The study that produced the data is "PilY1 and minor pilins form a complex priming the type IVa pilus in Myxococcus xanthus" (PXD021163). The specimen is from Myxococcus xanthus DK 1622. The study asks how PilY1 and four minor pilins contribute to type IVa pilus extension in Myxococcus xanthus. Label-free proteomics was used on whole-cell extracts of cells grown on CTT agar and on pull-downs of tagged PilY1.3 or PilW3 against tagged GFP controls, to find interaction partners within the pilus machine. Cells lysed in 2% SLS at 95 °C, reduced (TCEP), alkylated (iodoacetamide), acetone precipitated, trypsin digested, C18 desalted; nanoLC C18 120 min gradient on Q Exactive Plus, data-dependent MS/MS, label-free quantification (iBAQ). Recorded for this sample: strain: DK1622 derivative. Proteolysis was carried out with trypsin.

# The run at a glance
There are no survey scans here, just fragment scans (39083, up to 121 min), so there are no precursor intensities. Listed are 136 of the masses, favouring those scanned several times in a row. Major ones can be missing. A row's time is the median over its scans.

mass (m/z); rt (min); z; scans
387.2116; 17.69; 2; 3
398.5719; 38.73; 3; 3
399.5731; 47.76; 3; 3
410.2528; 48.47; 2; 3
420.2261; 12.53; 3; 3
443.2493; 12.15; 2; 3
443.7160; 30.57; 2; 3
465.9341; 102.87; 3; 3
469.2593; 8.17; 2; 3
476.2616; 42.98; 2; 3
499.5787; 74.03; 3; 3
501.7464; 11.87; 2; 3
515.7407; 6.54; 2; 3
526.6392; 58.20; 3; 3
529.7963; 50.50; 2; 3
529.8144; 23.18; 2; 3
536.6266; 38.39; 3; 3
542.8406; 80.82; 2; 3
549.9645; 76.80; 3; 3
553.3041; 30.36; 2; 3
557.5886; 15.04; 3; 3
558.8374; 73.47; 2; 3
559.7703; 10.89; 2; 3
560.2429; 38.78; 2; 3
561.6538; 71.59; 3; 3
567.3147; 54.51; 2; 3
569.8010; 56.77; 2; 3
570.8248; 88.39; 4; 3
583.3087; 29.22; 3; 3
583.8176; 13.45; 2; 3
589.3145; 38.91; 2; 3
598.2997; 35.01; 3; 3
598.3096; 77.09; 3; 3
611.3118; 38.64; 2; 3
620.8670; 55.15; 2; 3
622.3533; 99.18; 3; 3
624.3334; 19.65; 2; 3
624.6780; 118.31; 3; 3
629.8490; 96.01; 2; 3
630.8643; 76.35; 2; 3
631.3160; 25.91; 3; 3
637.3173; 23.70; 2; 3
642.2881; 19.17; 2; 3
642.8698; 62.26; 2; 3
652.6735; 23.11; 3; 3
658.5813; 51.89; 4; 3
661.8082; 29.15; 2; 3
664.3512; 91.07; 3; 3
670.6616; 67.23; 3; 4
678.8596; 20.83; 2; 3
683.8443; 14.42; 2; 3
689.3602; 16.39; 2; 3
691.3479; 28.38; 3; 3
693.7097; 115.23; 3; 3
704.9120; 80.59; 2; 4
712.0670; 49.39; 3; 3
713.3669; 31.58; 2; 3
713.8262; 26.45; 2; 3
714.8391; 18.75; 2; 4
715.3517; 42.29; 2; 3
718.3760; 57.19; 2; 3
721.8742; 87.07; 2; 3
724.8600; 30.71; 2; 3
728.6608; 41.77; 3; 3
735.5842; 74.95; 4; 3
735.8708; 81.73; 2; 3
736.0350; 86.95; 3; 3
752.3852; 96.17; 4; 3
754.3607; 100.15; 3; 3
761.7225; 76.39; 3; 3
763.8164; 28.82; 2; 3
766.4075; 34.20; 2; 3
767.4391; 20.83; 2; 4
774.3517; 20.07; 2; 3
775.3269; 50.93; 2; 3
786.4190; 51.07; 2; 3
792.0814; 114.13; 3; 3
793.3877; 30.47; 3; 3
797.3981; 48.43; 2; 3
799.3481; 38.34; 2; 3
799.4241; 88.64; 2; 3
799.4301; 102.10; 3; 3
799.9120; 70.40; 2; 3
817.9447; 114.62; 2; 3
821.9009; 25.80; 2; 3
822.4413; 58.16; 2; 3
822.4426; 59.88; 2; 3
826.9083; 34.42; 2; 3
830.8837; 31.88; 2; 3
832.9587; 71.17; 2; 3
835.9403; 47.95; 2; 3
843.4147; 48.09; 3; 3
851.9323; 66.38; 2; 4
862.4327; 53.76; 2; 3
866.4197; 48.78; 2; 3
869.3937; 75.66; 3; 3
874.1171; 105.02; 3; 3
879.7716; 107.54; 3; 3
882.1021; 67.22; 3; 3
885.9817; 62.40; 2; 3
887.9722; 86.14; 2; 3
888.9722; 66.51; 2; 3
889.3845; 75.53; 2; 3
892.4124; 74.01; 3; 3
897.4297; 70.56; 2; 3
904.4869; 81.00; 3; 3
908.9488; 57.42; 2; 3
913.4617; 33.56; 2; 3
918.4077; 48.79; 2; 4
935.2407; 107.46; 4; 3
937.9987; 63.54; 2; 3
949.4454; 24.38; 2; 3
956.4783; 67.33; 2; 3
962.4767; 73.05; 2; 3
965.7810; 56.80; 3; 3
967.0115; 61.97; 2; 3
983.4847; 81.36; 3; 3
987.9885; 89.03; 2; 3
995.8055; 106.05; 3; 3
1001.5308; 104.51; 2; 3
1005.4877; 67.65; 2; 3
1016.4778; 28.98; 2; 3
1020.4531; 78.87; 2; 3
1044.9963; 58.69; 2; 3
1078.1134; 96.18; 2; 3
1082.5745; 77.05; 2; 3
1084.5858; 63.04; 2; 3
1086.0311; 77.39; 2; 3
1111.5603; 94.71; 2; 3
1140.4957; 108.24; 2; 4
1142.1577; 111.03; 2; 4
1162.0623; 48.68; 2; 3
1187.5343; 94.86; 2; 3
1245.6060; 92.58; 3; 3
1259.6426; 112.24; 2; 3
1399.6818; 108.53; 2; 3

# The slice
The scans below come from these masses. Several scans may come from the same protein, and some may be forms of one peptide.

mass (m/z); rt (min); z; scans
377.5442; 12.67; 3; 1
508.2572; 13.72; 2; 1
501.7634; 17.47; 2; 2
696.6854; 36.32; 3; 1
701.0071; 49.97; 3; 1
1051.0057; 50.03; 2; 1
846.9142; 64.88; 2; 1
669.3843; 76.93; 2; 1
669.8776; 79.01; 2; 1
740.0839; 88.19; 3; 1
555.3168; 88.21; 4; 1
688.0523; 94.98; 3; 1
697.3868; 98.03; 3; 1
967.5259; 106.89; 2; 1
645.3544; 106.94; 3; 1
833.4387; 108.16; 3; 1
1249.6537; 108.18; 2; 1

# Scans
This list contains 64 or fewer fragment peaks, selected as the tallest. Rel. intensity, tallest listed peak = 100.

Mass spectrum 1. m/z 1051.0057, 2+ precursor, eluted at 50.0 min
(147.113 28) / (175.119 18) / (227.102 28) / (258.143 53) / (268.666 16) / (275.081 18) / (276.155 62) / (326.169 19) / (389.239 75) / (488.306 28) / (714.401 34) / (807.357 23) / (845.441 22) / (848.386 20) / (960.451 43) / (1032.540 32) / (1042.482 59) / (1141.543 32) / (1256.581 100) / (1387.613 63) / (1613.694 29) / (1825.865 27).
Peptide call: C[Carbamidomethyl]NTGLVQRPDDMPEVIEK, 90%
Annotated peaks:
mz,ion
147.113,y1
227.102,PE internal
258.143,y2-H2O
275.081,b2
276.155,y2
326.169,PEV internal
389.239,y3
488.306,y4
714.401,y6
807.357,b14^2
845.441,y7
848.386,b15-NH3^2
1042.482,p-NH3^2
1141.543,b10
1256.581,b11
1387.613,b12
1613.694,b14
1825.865,b16

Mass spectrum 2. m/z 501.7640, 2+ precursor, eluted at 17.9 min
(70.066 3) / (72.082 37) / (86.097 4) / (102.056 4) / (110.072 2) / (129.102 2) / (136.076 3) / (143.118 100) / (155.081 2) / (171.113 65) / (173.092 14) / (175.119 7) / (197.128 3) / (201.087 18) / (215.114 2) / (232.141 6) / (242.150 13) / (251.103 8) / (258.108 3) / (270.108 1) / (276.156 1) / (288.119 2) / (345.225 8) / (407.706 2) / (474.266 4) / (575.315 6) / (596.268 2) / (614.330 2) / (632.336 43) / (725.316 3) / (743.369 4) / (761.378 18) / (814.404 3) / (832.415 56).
Peptide call: AVAEGTELGR, 99%
Annotated peaks:
mz,ion
72.082,immonium V
86.097,immonium L/I
102.056,immonium E
143.118,a2
171.113,b2
173.092,AE-CO internal
175.119,y1
201.087,AE internal
215.114,y2-NH3
232.141,y2
242.150,b3
258.108,AEG internal
270.108,EGT-H2O internal
288.119,EGT internal
345.225,y3
407.706,y8-H2O^2
474.266,y4
575.315,y5
614.330,y6-H2O
632.336,y6
743.369,y7-H2O
761.378,y7
814.404,y8-H2O
832.415,y8

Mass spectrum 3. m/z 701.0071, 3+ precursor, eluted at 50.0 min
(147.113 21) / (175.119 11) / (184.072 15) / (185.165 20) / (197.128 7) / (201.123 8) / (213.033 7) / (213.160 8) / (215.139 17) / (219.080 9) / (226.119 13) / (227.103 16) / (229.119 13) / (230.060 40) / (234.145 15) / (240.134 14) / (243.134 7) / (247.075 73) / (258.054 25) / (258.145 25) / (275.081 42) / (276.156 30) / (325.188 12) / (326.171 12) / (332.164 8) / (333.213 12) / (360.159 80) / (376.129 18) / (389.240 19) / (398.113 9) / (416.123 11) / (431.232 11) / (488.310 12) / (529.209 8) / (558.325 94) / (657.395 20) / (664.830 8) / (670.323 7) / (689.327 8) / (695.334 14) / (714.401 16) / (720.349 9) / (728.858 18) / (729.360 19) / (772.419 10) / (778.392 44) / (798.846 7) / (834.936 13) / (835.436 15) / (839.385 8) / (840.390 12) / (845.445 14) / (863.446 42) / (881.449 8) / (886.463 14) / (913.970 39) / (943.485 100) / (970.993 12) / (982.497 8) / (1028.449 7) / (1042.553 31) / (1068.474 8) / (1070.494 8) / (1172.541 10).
The same neutral mass as scan 1, in a different charge state and at about the same time. The peaks in common include that scan's b2, y1, y2, y3, y4, y6 and y7.
Peptide call: C[Carbamidomethyl]NTGLVQRPDDMPEVIEK, 99%
Annotated peaks:
mz,ion
147.113,y1
258.054,b2-NH3
258.145,y2-H2O
275.081,b2
276.156,y2
326.171,PEV internal
376.129,b3
389.240,y3
416.123,b4-NH3
488.310,y4
529.209,b5-NH3
664.830,y11^2
695.334,p-NH3^3
714.401,y6
720.349,y12-NH3^2
728.858,y12^2
729.360,y12^2 M+1
778.392,y13^2
798.846,b14-NH3^2
834.936,y14^2
835.436,y14^2 M+1
845.445,y7
863.446,y15^2
913.970,y16^2
970.993,y17^2
1172.541,y10
Probable second peptide in the scan: MDLVGNDVPQVSK (2+, m/z 701.35): y2 234.145, b2 247.075, y3 333.213, b3 360.159, y5 558.325, y6 657.395, y7 772.419, y8 886.463, y9 943.485, y10 1042.553

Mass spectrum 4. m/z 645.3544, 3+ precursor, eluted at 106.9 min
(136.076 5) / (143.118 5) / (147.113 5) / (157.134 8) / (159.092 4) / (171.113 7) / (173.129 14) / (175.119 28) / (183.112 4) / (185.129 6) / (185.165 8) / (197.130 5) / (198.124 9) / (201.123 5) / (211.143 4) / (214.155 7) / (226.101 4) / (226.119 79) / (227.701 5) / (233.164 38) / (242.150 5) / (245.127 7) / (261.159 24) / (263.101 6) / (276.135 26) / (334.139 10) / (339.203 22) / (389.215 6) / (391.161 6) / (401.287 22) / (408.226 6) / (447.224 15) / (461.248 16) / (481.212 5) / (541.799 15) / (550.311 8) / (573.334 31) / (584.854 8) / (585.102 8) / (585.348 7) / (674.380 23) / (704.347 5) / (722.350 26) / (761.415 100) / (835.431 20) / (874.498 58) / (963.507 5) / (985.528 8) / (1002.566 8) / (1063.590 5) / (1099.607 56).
Peptide call: LFADFQIPQISTGDILR, 99%
Annotated peaks:
mz,ion
173.129,IS-CO internal
175.119,y1
183.112,IS-H2O internal
198.124,PQ-CO internal
201.123,IS internal
211.143,IP internal
214.155,QI-CO internal
226.119,PQ internal
233.164,a2
242.150,QI internal
261.159,b2
263.101,DF internal
276.135,FQ internal
334.139,FAD internal
339.203,QIP internal
389.215,FQI internal
391.161,DFQ internal
401.287,y3
447.224,b4
541.799,y10-NH3^2
550.311,y10^2
573.334,y5
674.380,y6
704.347,b6-H2O
722.350,b6
761.415,y7
835.431,b7
874.498,y8
985.528,y9-NH3
1002.566,y9
1099.607,y10

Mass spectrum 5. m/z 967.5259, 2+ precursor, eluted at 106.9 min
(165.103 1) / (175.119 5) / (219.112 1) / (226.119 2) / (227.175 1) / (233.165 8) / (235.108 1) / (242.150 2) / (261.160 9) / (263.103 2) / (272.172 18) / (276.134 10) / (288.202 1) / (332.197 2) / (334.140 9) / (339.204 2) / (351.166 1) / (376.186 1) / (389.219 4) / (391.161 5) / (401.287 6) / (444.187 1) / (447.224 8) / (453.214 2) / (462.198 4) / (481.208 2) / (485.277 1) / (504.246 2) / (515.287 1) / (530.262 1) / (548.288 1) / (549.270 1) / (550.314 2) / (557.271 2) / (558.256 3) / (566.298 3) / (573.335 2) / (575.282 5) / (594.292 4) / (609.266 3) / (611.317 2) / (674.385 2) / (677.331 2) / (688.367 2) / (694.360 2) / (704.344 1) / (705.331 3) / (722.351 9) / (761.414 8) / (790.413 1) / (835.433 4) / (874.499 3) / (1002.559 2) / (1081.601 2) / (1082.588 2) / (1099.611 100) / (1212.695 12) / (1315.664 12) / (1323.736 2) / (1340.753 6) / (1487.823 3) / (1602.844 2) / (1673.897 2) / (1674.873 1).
Same neutral mass as scan 4, at another charge and at about the same time. Shared peaks include that scan's y3, y5, y6, y7, y8, y9, y10 and y10^2.
Peptide call: LFADFQIPQISTGDILR, 99%
Annotated peaks:
mz,ion
175.119,y1
219.112,FA internal
226.119,PQ internal
227.175,IL internal
233.165,a2
235.108,DF-CO internal
242.150,QI internal
261.160,b2
263.103,DF internal
276.134,FQ internal
288.202,y2
332.197,b3
334.140,FAD internal
339.204,QIP internal
389.219,FQI internal
391.161,DFQ internal
401.287,y3
447.224,b4
462.198,ADFQ internal
481.208,FADF internal
504.246,DFQI internal
550.314,y10^2
566.298,a5
573.335,y5
594.292,b5
674.385,y6
694.360,a6
704.344,b6-H2O
705.331,b6-NH3
722.351,b6
761.414,y7
835.433,b7
874.499,y8
1002.559,y9
1081.601,y10-H2O
1082.588,y10-NH3
1099.611,y10
1212.695,y11
1323.736,y12-NH3
1340.753,y12
1487.823,y13
1602.844,y14
1673.897,y15

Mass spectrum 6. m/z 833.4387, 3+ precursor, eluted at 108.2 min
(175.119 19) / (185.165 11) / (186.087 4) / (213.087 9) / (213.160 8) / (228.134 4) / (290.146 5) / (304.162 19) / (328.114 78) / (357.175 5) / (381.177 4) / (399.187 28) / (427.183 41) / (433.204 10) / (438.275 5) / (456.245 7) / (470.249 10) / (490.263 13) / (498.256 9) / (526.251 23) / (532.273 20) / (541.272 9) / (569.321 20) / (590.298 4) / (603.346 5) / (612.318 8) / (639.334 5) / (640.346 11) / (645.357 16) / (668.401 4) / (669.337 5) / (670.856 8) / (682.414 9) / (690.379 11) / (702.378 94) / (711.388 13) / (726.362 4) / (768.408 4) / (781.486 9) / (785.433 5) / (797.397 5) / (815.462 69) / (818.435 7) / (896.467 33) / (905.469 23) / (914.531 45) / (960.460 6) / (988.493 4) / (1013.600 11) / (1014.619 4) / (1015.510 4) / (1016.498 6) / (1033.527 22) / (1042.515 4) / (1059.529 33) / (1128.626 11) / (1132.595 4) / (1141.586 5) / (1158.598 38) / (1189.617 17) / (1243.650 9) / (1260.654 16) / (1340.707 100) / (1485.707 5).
Peptide call: VAGPLMAAGQYVPDDVVIGIVEER, 99%
Annotated peaks:
mz,ion
175.119,y1
186.087,GQ internal
213.087,PD internal
228.134,b3
304.162,y2
328.114,PDD internal
427.183,VPDD internal
433.204,y3
438.275,b5
526.251,PDDVV internal
532.273,y4
639.334,PDDVVI internal
640.346,b7
645.357,y5
670.856,y12^2
702.378,y6
711.388,b8
768.408,b9
815.462,y7
896.467,b10
914.531,y8
1013.600,y9
1059.529,b11
1128.626,y10
1158.598,b12
1243.650,y11
1340.707,y12
1485.707,b15
Probable second peptide in the scan: VLDGAILVLC[Carbamidomethyl]SVAGVQSQSITVDR (3+, m/z 834.12): b2 213.160, y2 290.146, b5 456.245, y4 490.263, y5 603.346, b7 682.414, y6 690.379, b8 781.486, y7 818.435, y8 905.469, y9 1033.527, y10 1132.595, y11 1189.617, y12 1260.654

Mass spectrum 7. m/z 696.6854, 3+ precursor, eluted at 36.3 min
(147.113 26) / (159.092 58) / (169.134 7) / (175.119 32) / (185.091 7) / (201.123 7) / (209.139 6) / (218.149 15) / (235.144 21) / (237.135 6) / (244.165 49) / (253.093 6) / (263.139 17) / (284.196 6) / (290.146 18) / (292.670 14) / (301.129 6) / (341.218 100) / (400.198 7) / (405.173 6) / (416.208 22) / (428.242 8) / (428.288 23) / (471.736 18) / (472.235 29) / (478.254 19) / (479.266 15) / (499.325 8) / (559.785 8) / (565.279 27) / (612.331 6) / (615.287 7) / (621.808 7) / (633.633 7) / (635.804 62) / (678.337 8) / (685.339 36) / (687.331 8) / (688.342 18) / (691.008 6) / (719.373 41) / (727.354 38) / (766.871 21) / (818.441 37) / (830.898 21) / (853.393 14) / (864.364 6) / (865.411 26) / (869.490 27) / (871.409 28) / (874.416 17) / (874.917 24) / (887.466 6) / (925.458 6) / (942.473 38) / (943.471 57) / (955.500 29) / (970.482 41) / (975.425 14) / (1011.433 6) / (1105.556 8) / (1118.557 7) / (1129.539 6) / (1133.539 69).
Peptide call: RVC[Carbamidomethyl]PVDGSVYHVYQSPPK, 99%
Annotated peaks:
mz,ion
147.113,y1
185.091,SP internal
209.139,HV-CO internal
235.144,VY-CO internal
237.135,HV internal
244.165,y2
263.139,VY internal
301.129,YH internal
341.218,y3
400.198,VYH internal
416.208,b3
478.254,y8^2
559.785,y9^2
612.331,b5
635.804,b11^2
685.339,b12^2
691.008,p-NH3^3
719.373,y6
727.354,b6
766.871,b13^2
818.441,y7
830.898,b14^2
853.393,b8-H2O
865.411,b15-H2O^2
871.409,b8
874.416,b15^2
874.917,b15^2 M+1
955.500,y8
970.482,b9
1118.557,y9
1133.539,b10

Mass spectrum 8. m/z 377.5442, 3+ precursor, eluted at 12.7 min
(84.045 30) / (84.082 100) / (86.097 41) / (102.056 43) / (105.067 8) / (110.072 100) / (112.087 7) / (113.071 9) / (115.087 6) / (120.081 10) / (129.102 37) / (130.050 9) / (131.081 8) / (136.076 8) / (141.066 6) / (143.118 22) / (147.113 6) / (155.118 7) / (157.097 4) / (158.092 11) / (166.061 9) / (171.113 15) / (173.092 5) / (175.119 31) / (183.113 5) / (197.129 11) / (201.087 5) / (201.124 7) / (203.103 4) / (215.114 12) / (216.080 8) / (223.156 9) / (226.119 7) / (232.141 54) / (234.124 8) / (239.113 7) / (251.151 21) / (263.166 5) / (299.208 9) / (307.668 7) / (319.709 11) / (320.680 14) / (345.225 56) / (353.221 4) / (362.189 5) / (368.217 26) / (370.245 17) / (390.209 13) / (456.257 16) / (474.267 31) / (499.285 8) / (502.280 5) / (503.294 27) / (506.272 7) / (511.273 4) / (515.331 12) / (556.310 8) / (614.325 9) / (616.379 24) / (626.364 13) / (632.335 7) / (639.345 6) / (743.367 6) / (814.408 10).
Compared with scan 2, the neutral mass is about 128.10 Da heavier. The peaks in common include that scan's y1, y2, y3, y4 and y6. Moved by the same mass: scan 2's b2 to 299.208 (b3 here), b3 to 370.245 (b4 here).
Peptide call: KAVAEGTELGR, 99%
Annotated peaks:
mz,ion
84.045,immonium E-H2O
84.082,immonium K-NH3
86.097,immonium L/I
102.056,immonium E
112.087,immonium R-NH3
158.092,y1-NH3
175.119,y1
183.113,b2-NH3
215.114,y2-NH3
232.141,y2
299.208,b3
307.668,y6-H2O^2
345.225,y3
353.221,b4-NH3
370.245,b4
456.257,y4-H2O
474.267,y4
499.285,b5
556.310,b6
614.325,y6-H2O
632.335,y6
639.345,b7-H2O
743.367,y7-H2O
814.408,y8-H2O

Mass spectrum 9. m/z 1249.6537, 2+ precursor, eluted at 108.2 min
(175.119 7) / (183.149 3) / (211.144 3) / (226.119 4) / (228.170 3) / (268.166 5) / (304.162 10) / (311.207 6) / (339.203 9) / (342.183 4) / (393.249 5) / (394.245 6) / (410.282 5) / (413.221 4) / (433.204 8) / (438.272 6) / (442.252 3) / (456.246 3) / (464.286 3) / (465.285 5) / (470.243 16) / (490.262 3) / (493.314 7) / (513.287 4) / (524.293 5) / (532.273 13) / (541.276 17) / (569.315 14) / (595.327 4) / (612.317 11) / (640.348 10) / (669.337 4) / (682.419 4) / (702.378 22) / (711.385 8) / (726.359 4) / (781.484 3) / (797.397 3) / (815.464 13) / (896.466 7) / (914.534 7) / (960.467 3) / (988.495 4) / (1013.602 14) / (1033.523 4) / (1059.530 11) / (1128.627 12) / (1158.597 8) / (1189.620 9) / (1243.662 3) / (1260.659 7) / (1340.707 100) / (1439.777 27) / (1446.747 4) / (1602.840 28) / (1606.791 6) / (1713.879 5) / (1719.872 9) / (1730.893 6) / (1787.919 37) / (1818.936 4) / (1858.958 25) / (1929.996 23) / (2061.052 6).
Same neutral mass as scan 6, in a different charge state and at about the same time. Recurring here: scan 6's y4, y6, y7, y8, y9, y10, y11 and y12.
Peptide call: VAGPLMAAGQYVPDDVVIGIVEER, 99%
Annotated peaks:
mz,ion
175.119,y1
183.149,PL-CO internal
211.144,PL internal
226.119,AGP internal
268.166,GPL internal
304.162,y2
339.203,AGPL internal
342.183,PLM internal
413.221,PLMA internal
433.204,y3
438.272,b5
532.273,y4
569.315,b6
640.348,b7
702.378,y6
711.385,b8
815.464,y7
896.466,b10
914.534,y8
1013.602,y9
1059.530,b11
1128.627,y10
1158.597,b12
1243.662,y11
1340.707,y12
1439.777,y13
1602.840,y14
1713.879,y15-NH3
1730.893,y15
1787.919,y16
1858.958,y17
1929.996,y18
2061.052,y19

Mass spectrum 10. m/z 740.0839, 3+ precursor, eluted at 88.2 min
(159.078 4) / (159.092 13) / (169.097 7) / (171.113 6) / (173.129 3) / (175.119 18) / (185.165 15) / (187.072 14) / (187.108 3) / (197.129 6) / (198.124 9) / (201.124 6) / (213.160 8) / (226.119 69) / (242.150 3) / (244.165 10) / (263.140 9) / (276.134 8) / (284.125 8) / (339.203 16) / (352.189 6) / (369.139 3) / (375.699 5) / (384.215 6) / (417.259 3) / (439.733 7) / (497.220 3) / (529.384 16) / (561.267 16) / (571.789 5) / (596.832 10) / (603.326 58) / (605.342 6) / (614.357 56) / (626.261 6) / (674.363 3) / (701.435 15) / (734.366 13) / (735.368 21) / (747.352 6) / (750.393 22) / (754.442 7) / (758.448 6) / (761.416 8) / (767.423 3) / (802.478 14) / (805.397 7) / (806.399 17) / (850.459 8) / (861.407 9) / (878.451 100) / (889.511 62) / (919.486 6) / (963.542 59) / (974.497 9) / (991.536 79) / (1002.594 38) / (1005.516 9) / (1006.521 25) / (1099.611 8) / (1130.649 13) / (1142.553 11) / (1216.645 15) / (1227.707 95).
Peptide call: RLFADFQIPQISTGDILRK, 99%
Annotated peaks:
mz,ion
159.078,TG internal
173.129,IS-CO internal
187.072,AD internal
198.124,PQ-CO internal
201.124,IS internal
226.119,PQ internal
242.150,QI internal
276.134,FQ internal
339.203,QIP internal
375.699,b6^2
417.259,b3
439.733,b7^2
529.384,y4
603.326,b5
614.357,y11^2
701.435,y6
750.393,b6
802.478,y7
850.459,a7
878.451,b7
889.511,y8
963.542,a8
991.536,b8
1002.594,y9
1130.649,y10
1216.645,b10
1227.707,y11

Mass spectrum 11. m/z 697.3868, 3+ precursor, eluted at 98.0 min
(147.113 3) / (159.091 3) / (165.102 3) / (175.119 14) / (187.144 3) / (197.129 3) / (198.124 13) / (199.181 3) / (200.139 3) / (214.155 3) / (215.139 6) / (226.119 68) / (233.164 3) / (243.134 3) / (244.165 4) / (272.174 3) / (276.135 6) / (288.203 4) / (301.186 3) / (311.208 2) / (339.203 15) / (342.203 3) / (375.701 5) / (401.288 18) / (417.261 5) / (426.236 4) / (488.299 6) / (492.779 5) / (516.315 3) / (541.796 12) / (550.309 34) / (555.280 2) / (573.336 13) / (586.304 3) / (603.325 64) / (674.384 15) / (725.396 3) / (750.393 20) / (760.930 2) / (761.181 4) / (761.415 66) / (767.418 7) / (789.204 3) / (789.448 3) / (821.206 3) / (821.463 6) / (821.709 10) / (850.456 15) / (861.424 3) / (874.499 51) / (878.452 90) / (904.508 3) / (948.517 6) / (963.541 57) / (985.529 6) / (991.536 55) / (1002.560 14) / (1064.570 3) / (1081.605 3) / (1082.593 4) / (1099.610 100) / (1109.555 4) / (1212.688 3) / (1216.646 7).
Relative to scan 10, the neutral mass is about 128.09 Da lighter. The peaks in common include scan 10's b3, b5, b6, b6^2, b7, b8 and b10. Moved by the same mass: that scan's y4 to 401.288 (y3 here), y6 to 573.336 (y5 here), y7 to 674.384 (y6 here), y8 to 761.415 (y7 here), y9 to 874.499 (y8 here).
Peptide call: RLFADFQIPQISTGDILR, 99%
Annotated peaks:
mz,ion
175.119,y1
198.124,PQ-CO internal
226.119,PQ internal
276.135,FQ internal
288.203,y2
339.203,QIP internal
342.203,DIL internal
375.701,b6^2
401.288,y3
417.261,b3
426.236,PQIS internal
488.299,b4
492.779,y9-H2O^2
516.315,y4
541.796,y10-NH3^2
550.309,y10^2
573.336,y5
586.304,b5-NH3
603.325,b5
674.384,y6
750.393,b6
761.415,y7
850.456,a7
861.424,b7-NH3
874.499,y8
878.452,b7
963.541,a8
985.529,y9-NH3
991.536,b8
1002.560,y9
1081.605,y10-H2O
1082.593,y10-NH3
1099.610,y10
1212.688,y11
1216.646,b10

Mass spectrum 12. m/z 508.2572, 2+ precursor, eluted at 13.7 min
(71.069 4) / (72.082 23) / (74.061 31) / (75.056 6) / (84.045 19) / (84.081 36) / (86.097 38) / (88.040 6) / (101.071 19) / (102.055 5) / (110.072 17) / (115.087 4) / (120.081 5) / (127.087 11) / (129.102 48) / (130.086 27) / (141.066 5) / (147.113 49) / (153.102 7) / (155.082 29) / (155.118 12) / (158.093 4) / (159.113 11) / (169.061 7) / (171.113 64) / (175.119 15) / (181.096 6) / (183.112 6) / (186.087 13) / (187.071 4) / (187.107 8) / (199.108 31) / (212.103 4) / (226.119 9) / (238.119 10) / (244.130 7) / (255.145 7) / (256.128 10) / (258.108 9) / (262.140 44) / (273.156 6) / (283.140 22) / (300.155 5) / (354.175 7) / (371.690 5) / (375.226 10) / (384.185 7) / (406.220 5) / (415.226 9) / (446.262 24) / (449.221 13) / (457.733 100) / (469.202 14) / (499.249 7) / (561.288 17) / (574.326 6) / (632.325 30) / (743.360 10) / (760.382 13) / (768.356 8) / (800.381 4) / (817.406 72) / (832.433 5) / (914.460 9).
Peptide call: TPGQADALDK, 99%
Annotated peaks:
mz,ion
74.061,a1
84.045,immonium Q-NH3
84.081,immonium K-NH3
86.097,immonium L/I
88.040,immonium D
101.071,immonium Q
127.087,PG-CO internal
129.102,y1-H2O
130.086,y1-NH3
147.113,y1
155.082,PG internal
158.093,GQ-CO internal
171.113,a2
181.096,b2-H2O
186.087,GQ internal
187.071,AD internal
199.108,b2
238.119,b3-H2O
244.130,y2-H2O
256.128,b3
258.108,ADA internal
262.140,y2
283.140,PGQ internal
300.155,DAL internal
354.175,PGQA internal
371.690,y7-H2O^2
375.226,y3
384.185,b4
446.262,y4
449.221,y9-NH3^2
457.733,y9^2
469.202,PGQAD internal
499.249,p-H2O^2
561.288,y5
632.325,y6
743.360,y7-NH3
760.382,y7
800.381,y8-NH3
817.406,y8
914.460,y9

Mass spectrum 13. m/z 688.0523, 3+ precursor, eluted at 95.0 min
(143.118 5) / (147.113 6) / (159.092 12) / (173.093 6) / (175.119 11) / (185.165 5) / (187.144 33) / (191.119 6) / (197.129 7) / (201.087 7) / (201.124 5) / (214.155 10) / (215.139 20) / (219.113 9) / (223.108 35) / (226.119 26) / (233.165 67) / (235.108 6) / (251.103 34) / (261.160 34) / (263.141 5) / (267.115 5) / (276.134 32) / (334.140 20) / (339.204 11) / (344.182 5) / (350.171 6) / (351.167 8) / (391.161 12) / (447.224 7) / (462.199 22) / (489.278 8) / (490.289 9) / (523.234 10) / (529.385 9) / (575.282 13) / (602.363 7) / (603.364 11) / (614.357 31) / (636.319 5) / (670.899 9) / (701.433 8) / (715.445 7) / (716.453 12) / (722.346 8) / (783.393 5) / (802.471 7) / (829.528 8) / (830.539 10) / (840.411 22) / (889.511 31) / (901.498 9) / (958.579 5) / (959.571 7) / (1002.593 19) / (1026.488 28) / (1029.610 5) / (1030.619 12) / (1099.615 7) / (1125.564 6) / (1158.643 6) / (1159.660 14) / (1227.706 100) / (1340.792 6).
Against scan 4, the neutral mass is about 128.09 Da heavier. Recurring here: scan 4's b2, b4 and b6. Shifted by that mass: that scan's y3 to 529.385 (y4 here), y5 to 701.433 (y6 here), y7 to 889.511 (y8 here), y8 to 1002.593 (y9 here), y10 to 1227.706 (y11 here).
Peptide call: LFADFQIPQISTGDILRK, 99%
Annotated peaks:
mz,ion
147.113,y1
233.165,a2
261.160,b2
334.140,FAD internal
339.204,QIP internal
391.161,DFQ internal
447.224,b4
462.199,ADFQ internal
529.385,y4
614.357,y11^2
670.899,y12^2
701.433,y6
722.346,b6
889.511,y8
901.498,y16^2
1002.593,y9
1227.706,y11
1340.792,y12

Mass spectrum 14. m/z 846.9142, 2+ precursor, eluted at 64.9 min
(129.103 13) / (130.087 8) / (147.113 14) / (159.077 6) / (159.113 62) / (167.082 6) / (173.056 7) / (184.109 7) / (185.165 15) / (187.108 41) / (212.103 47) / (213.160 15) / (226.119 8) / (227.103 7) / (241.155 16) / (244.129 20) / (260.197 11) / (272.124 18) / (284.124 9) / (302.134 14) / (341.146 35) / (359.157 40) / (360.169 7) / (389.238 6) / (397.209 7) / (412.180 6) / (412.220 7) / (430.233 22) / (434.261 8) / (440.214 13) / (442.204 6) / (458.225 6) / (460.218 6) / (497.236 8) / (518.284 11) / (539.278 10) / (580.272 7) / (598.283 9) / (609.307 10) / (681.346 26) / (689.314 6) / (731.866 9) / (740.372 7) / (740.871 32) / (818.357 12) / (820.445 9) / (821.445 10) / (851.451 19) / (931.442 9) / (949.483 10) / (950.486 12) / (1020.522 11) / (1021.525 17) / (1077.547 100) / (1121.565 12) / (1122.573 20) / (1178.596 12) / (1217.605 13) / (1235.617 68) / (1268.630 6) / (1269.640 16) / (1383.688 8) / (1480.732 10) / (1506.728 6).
Peptide call: SVDGVGTPEGIYEEIK, 90%
Annotated peaks:
mz,ion
129.103,y1-H2O
130.087,y1-NH3
147.113,y1
159.077,GT internal
159.113,a2
173.056,DG internal
187.108,b2
227.103,PE internal
260.197,y2
272.124,VDG internal
284.124,b3-H2O
302.134,b3
341.146,b4-H2O
359.157,b4
389.238,y3
397.209,PEGI internal
430.233,a5
440.214,b5-H2O
458.225,b5
497.236,b6-H2O
518.284,y4
539.278,y9^2
598.283,b7-H2O
609.307,y11-H2O^2
681.346,y5
689.314,PEGIYE internal
851.451,y7
1077.547,y9
1178.596,y10
1217.605,y11-H2O
1235.617,y11
1506.728,y14
Probable second peptide in the scan: VLPNFTAESEGITSVK (2+, m/z 846.44): b2 213.160, y4 434.261, y8 820.445, y9 949.483, y10 1020.522, y11 1121.565, y12 1268.630

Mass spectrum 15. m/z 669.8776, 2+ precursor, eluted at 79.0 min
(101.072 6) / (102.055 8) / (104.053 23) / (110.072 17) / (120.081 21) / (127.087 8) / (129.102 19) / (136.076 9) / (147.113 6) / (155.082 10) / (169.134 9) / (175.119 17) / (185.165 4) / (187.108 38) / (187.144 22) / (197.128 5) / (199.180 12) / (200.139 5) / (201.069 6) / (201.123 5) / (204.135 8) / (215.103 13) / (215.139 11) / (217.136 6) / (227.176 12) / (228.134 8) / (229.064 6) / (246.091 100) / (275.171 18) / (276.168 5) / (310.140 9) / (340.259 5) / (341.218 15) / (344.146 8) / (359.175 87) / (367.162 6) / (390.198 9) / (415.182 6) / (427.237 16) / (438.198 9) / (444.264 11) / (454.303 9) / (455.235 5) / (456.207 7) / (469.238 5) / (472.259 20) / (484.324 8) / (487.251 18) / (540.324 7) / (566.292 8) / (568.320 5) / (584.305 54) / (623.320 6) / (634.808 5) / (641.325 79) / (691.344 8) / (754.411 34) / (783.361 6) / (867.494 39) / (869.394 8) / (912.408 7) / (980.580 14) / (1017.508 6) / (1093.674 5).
Peptide call: MNLILLGPPN[Deamidated]AGK, 99%
Annotated peaks:
mz,ion
104.053,immonium M
127.087,GP-CO internal
129.102,y1-H2O
147.113,y1
155.082,GP internal
187.108,y2-NH3
199.180,LI-CO internal
200.139,NL-CO internal
204.135,y2
227.176,LI internal
228.134,NL internal
229.064,b2-NH3
246.091,b2
275.171,y3
310.140,PPN[Deamidated] internal
340.259,LIL internal
341.218,NLI internal
359.175,b3
367.162,GPPN[Deamidated] internal
390.198,y4
438.198,PPN[Deamidated]AG internal
444.264,a4
454.303,NLIL internal
455.235,b4-NH3
472.259,b4
487.251,y5
568.320,b5-NH3
584.305,y6
641.325,y7
754.411,y8
867.494,y9
980.580,y10

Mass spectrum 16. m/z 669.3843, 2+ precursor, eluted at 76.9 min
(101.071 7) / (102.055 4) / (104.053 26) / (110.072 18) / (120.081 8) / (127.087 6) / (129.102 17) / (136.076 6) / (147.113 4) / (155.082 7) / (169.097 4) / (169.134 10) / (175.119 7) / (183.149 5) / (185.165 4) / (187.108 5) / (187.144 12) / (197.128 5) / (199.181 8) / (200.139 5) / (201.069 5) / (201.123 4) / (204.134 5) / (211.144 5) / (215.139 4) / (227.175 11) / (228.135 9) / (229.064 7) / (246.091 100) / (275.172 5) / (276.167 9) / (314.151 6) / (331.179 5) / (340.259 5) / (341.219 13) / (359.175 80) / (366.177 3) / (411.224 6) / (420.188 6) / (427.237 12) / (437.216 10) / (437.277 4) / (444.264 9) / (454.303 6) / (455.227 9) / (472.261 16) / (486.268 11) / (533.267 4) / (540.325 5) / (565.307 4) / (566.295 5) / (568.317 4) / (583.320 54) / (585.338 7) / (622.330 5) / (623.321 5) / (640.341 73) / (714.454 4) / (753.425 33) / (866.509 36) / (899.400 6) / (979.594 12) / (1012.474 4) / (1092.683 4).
Against scan 15, the neutral mass is about 0.99 Da lighter. Recurring here: that scan's b2, b3, b4, y1, y2 and y3. Shifted by that mass: that scan's y5 to 486.268, y6 to 583.320, y7 to 640.341, y8 to 753.425, y9 to 866.509.
Peptide call: MNLILLGPPNAGK, 99%
Annotated peaks:
mz,ion
104.053,immonium M
127.087,GP-CO internal
129.102,y1-H2O
147.113,y1
155.082,GP internal
187.108,y2-NH3
199.181,LI-CO internal
200.139,NL-CO internal
204.134,y2
227.175,LI internal
228.135,NL internal
229.064,b2-NH3
246.091,b2
275.172,y3
331.179,a3
340.259,LIL internal
341.219,NLI internal
359.175,b3
366.177,GPPN internal
437.216,PPNAG internal
444.264,a4
454.303,NLIL internal
455.227,b4-NH3
472.261,b4
486.268,y5
566.295,y6-NH3
568.317,b5-NH3
583.320,y6
585.338,b5
623.321,y7-NH3
640.341,y7
753.425,y8
866.509,y9
979.594,y10
1092.683,y11

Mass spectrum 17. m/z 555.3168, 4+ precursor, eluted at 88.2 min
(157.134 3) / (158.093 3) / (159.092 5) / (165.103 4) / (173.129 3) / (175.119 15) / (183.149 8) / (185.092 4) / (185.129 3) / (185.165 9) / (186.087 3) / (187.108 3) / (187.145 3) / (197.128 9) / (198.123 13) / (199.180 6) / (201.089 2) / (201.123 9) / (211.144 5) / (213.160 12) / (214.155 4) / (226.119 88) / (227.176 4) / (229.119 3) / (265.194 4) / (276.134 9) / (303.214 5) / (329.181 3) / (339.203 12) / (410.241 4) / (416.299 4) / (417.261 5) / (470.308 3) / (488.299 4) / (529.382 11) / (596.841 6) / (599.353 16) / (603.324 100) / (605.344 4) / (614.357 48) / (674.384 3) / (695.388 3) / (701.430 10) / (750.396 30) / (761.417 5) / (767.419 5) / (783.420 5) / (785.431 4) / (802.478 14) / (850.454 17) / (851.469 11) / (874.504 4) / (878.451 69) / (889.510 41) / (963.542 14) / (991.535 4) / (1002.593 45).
Same neutral mass as scan 10, in a different charge state and at about the same time. Recurring here: that scan's b7, b8, y4, y6, y7, y8, y9 and y11^2.
Peptide call: RLFADFQIPQISTGDILRK, 99%
Annotated peaks:
mz,ion
173.129,IS-CO internal
183.149,IP-CO internal
198.123,PQ-CO internal
199.180,IL-CO internal
201.123,IS internal
211.144,IP internal
226.119,PQ internal
227.176,IL internal
229.119,DI internal
265.194,y4^2
276.134,FQ internal
303.214,y2
329.181,QIS internal
339.203,QIP internal
416.299,y3
417.261,b3
488.299,b4
529.382,y4
603.324,b5
614.357,y11^2
701.430,y6
750.396,b6
802.478,y7
850.454,a7
878.451,b7
889.510,y8
963.542,a8
991.535,b8
1002.593,y9

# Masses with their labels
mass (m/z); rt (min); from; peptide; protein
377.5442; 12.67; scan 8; KAVAEGTELGR; adk
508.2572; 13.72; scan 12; TPGQADALDK; adk
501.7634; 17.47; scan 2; AVAEGTELGR; adk
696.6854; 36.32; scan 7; RVC[Carbamidomethyl]PVDGSVYHVYQSPPK; adk
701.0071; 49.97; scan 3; C[Carbamidomethyl]NTGLVQRPDDMPEVIEK; adk
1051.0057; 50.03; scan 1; C[Carbamidomethyl]NTGLVQRPDDMPEVIEK; adk
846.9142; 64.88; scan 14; SVDGVGTPEGIYEEIK; adk
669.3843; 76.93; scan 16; MNLILLGPPNAGK; adk
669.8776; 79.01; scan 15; MNLILLGPPN[Deamidated]AGK; adk
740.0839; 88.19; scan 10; RLFADFQIPQISTGDILRK; adk
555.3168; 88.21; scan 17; RLFADFQIPQISTGDILRK; adk
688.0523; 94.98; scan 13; LFADFQIPQISTGDILRK; adk
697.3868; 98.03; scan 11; RLFADFQIPQISTGDILR; adk
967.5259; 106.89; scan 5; LFADFQIPQISTGDILR; adk
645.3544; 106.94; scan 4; LFADFQIPQISTGDILR; adk
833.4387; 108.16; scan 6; VAGPLMAAGQYVPDDVVIGIVEER; adk
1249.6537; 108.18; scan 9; VAGPLMAAGQYVPDDVVIGIVEER; adk

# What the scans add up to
- Scans 1, 2, 3, 4, 5, 6, 7, 8, 9, 10, 11, 12, 13, 14, 15, 16 and 17: 12 peptides of Adenylate kinase (adk, Q1D754). These scans cover residues 1-13, 19-71, 89-98, 128-145, 153-170 and 194-209 of its 215 residues.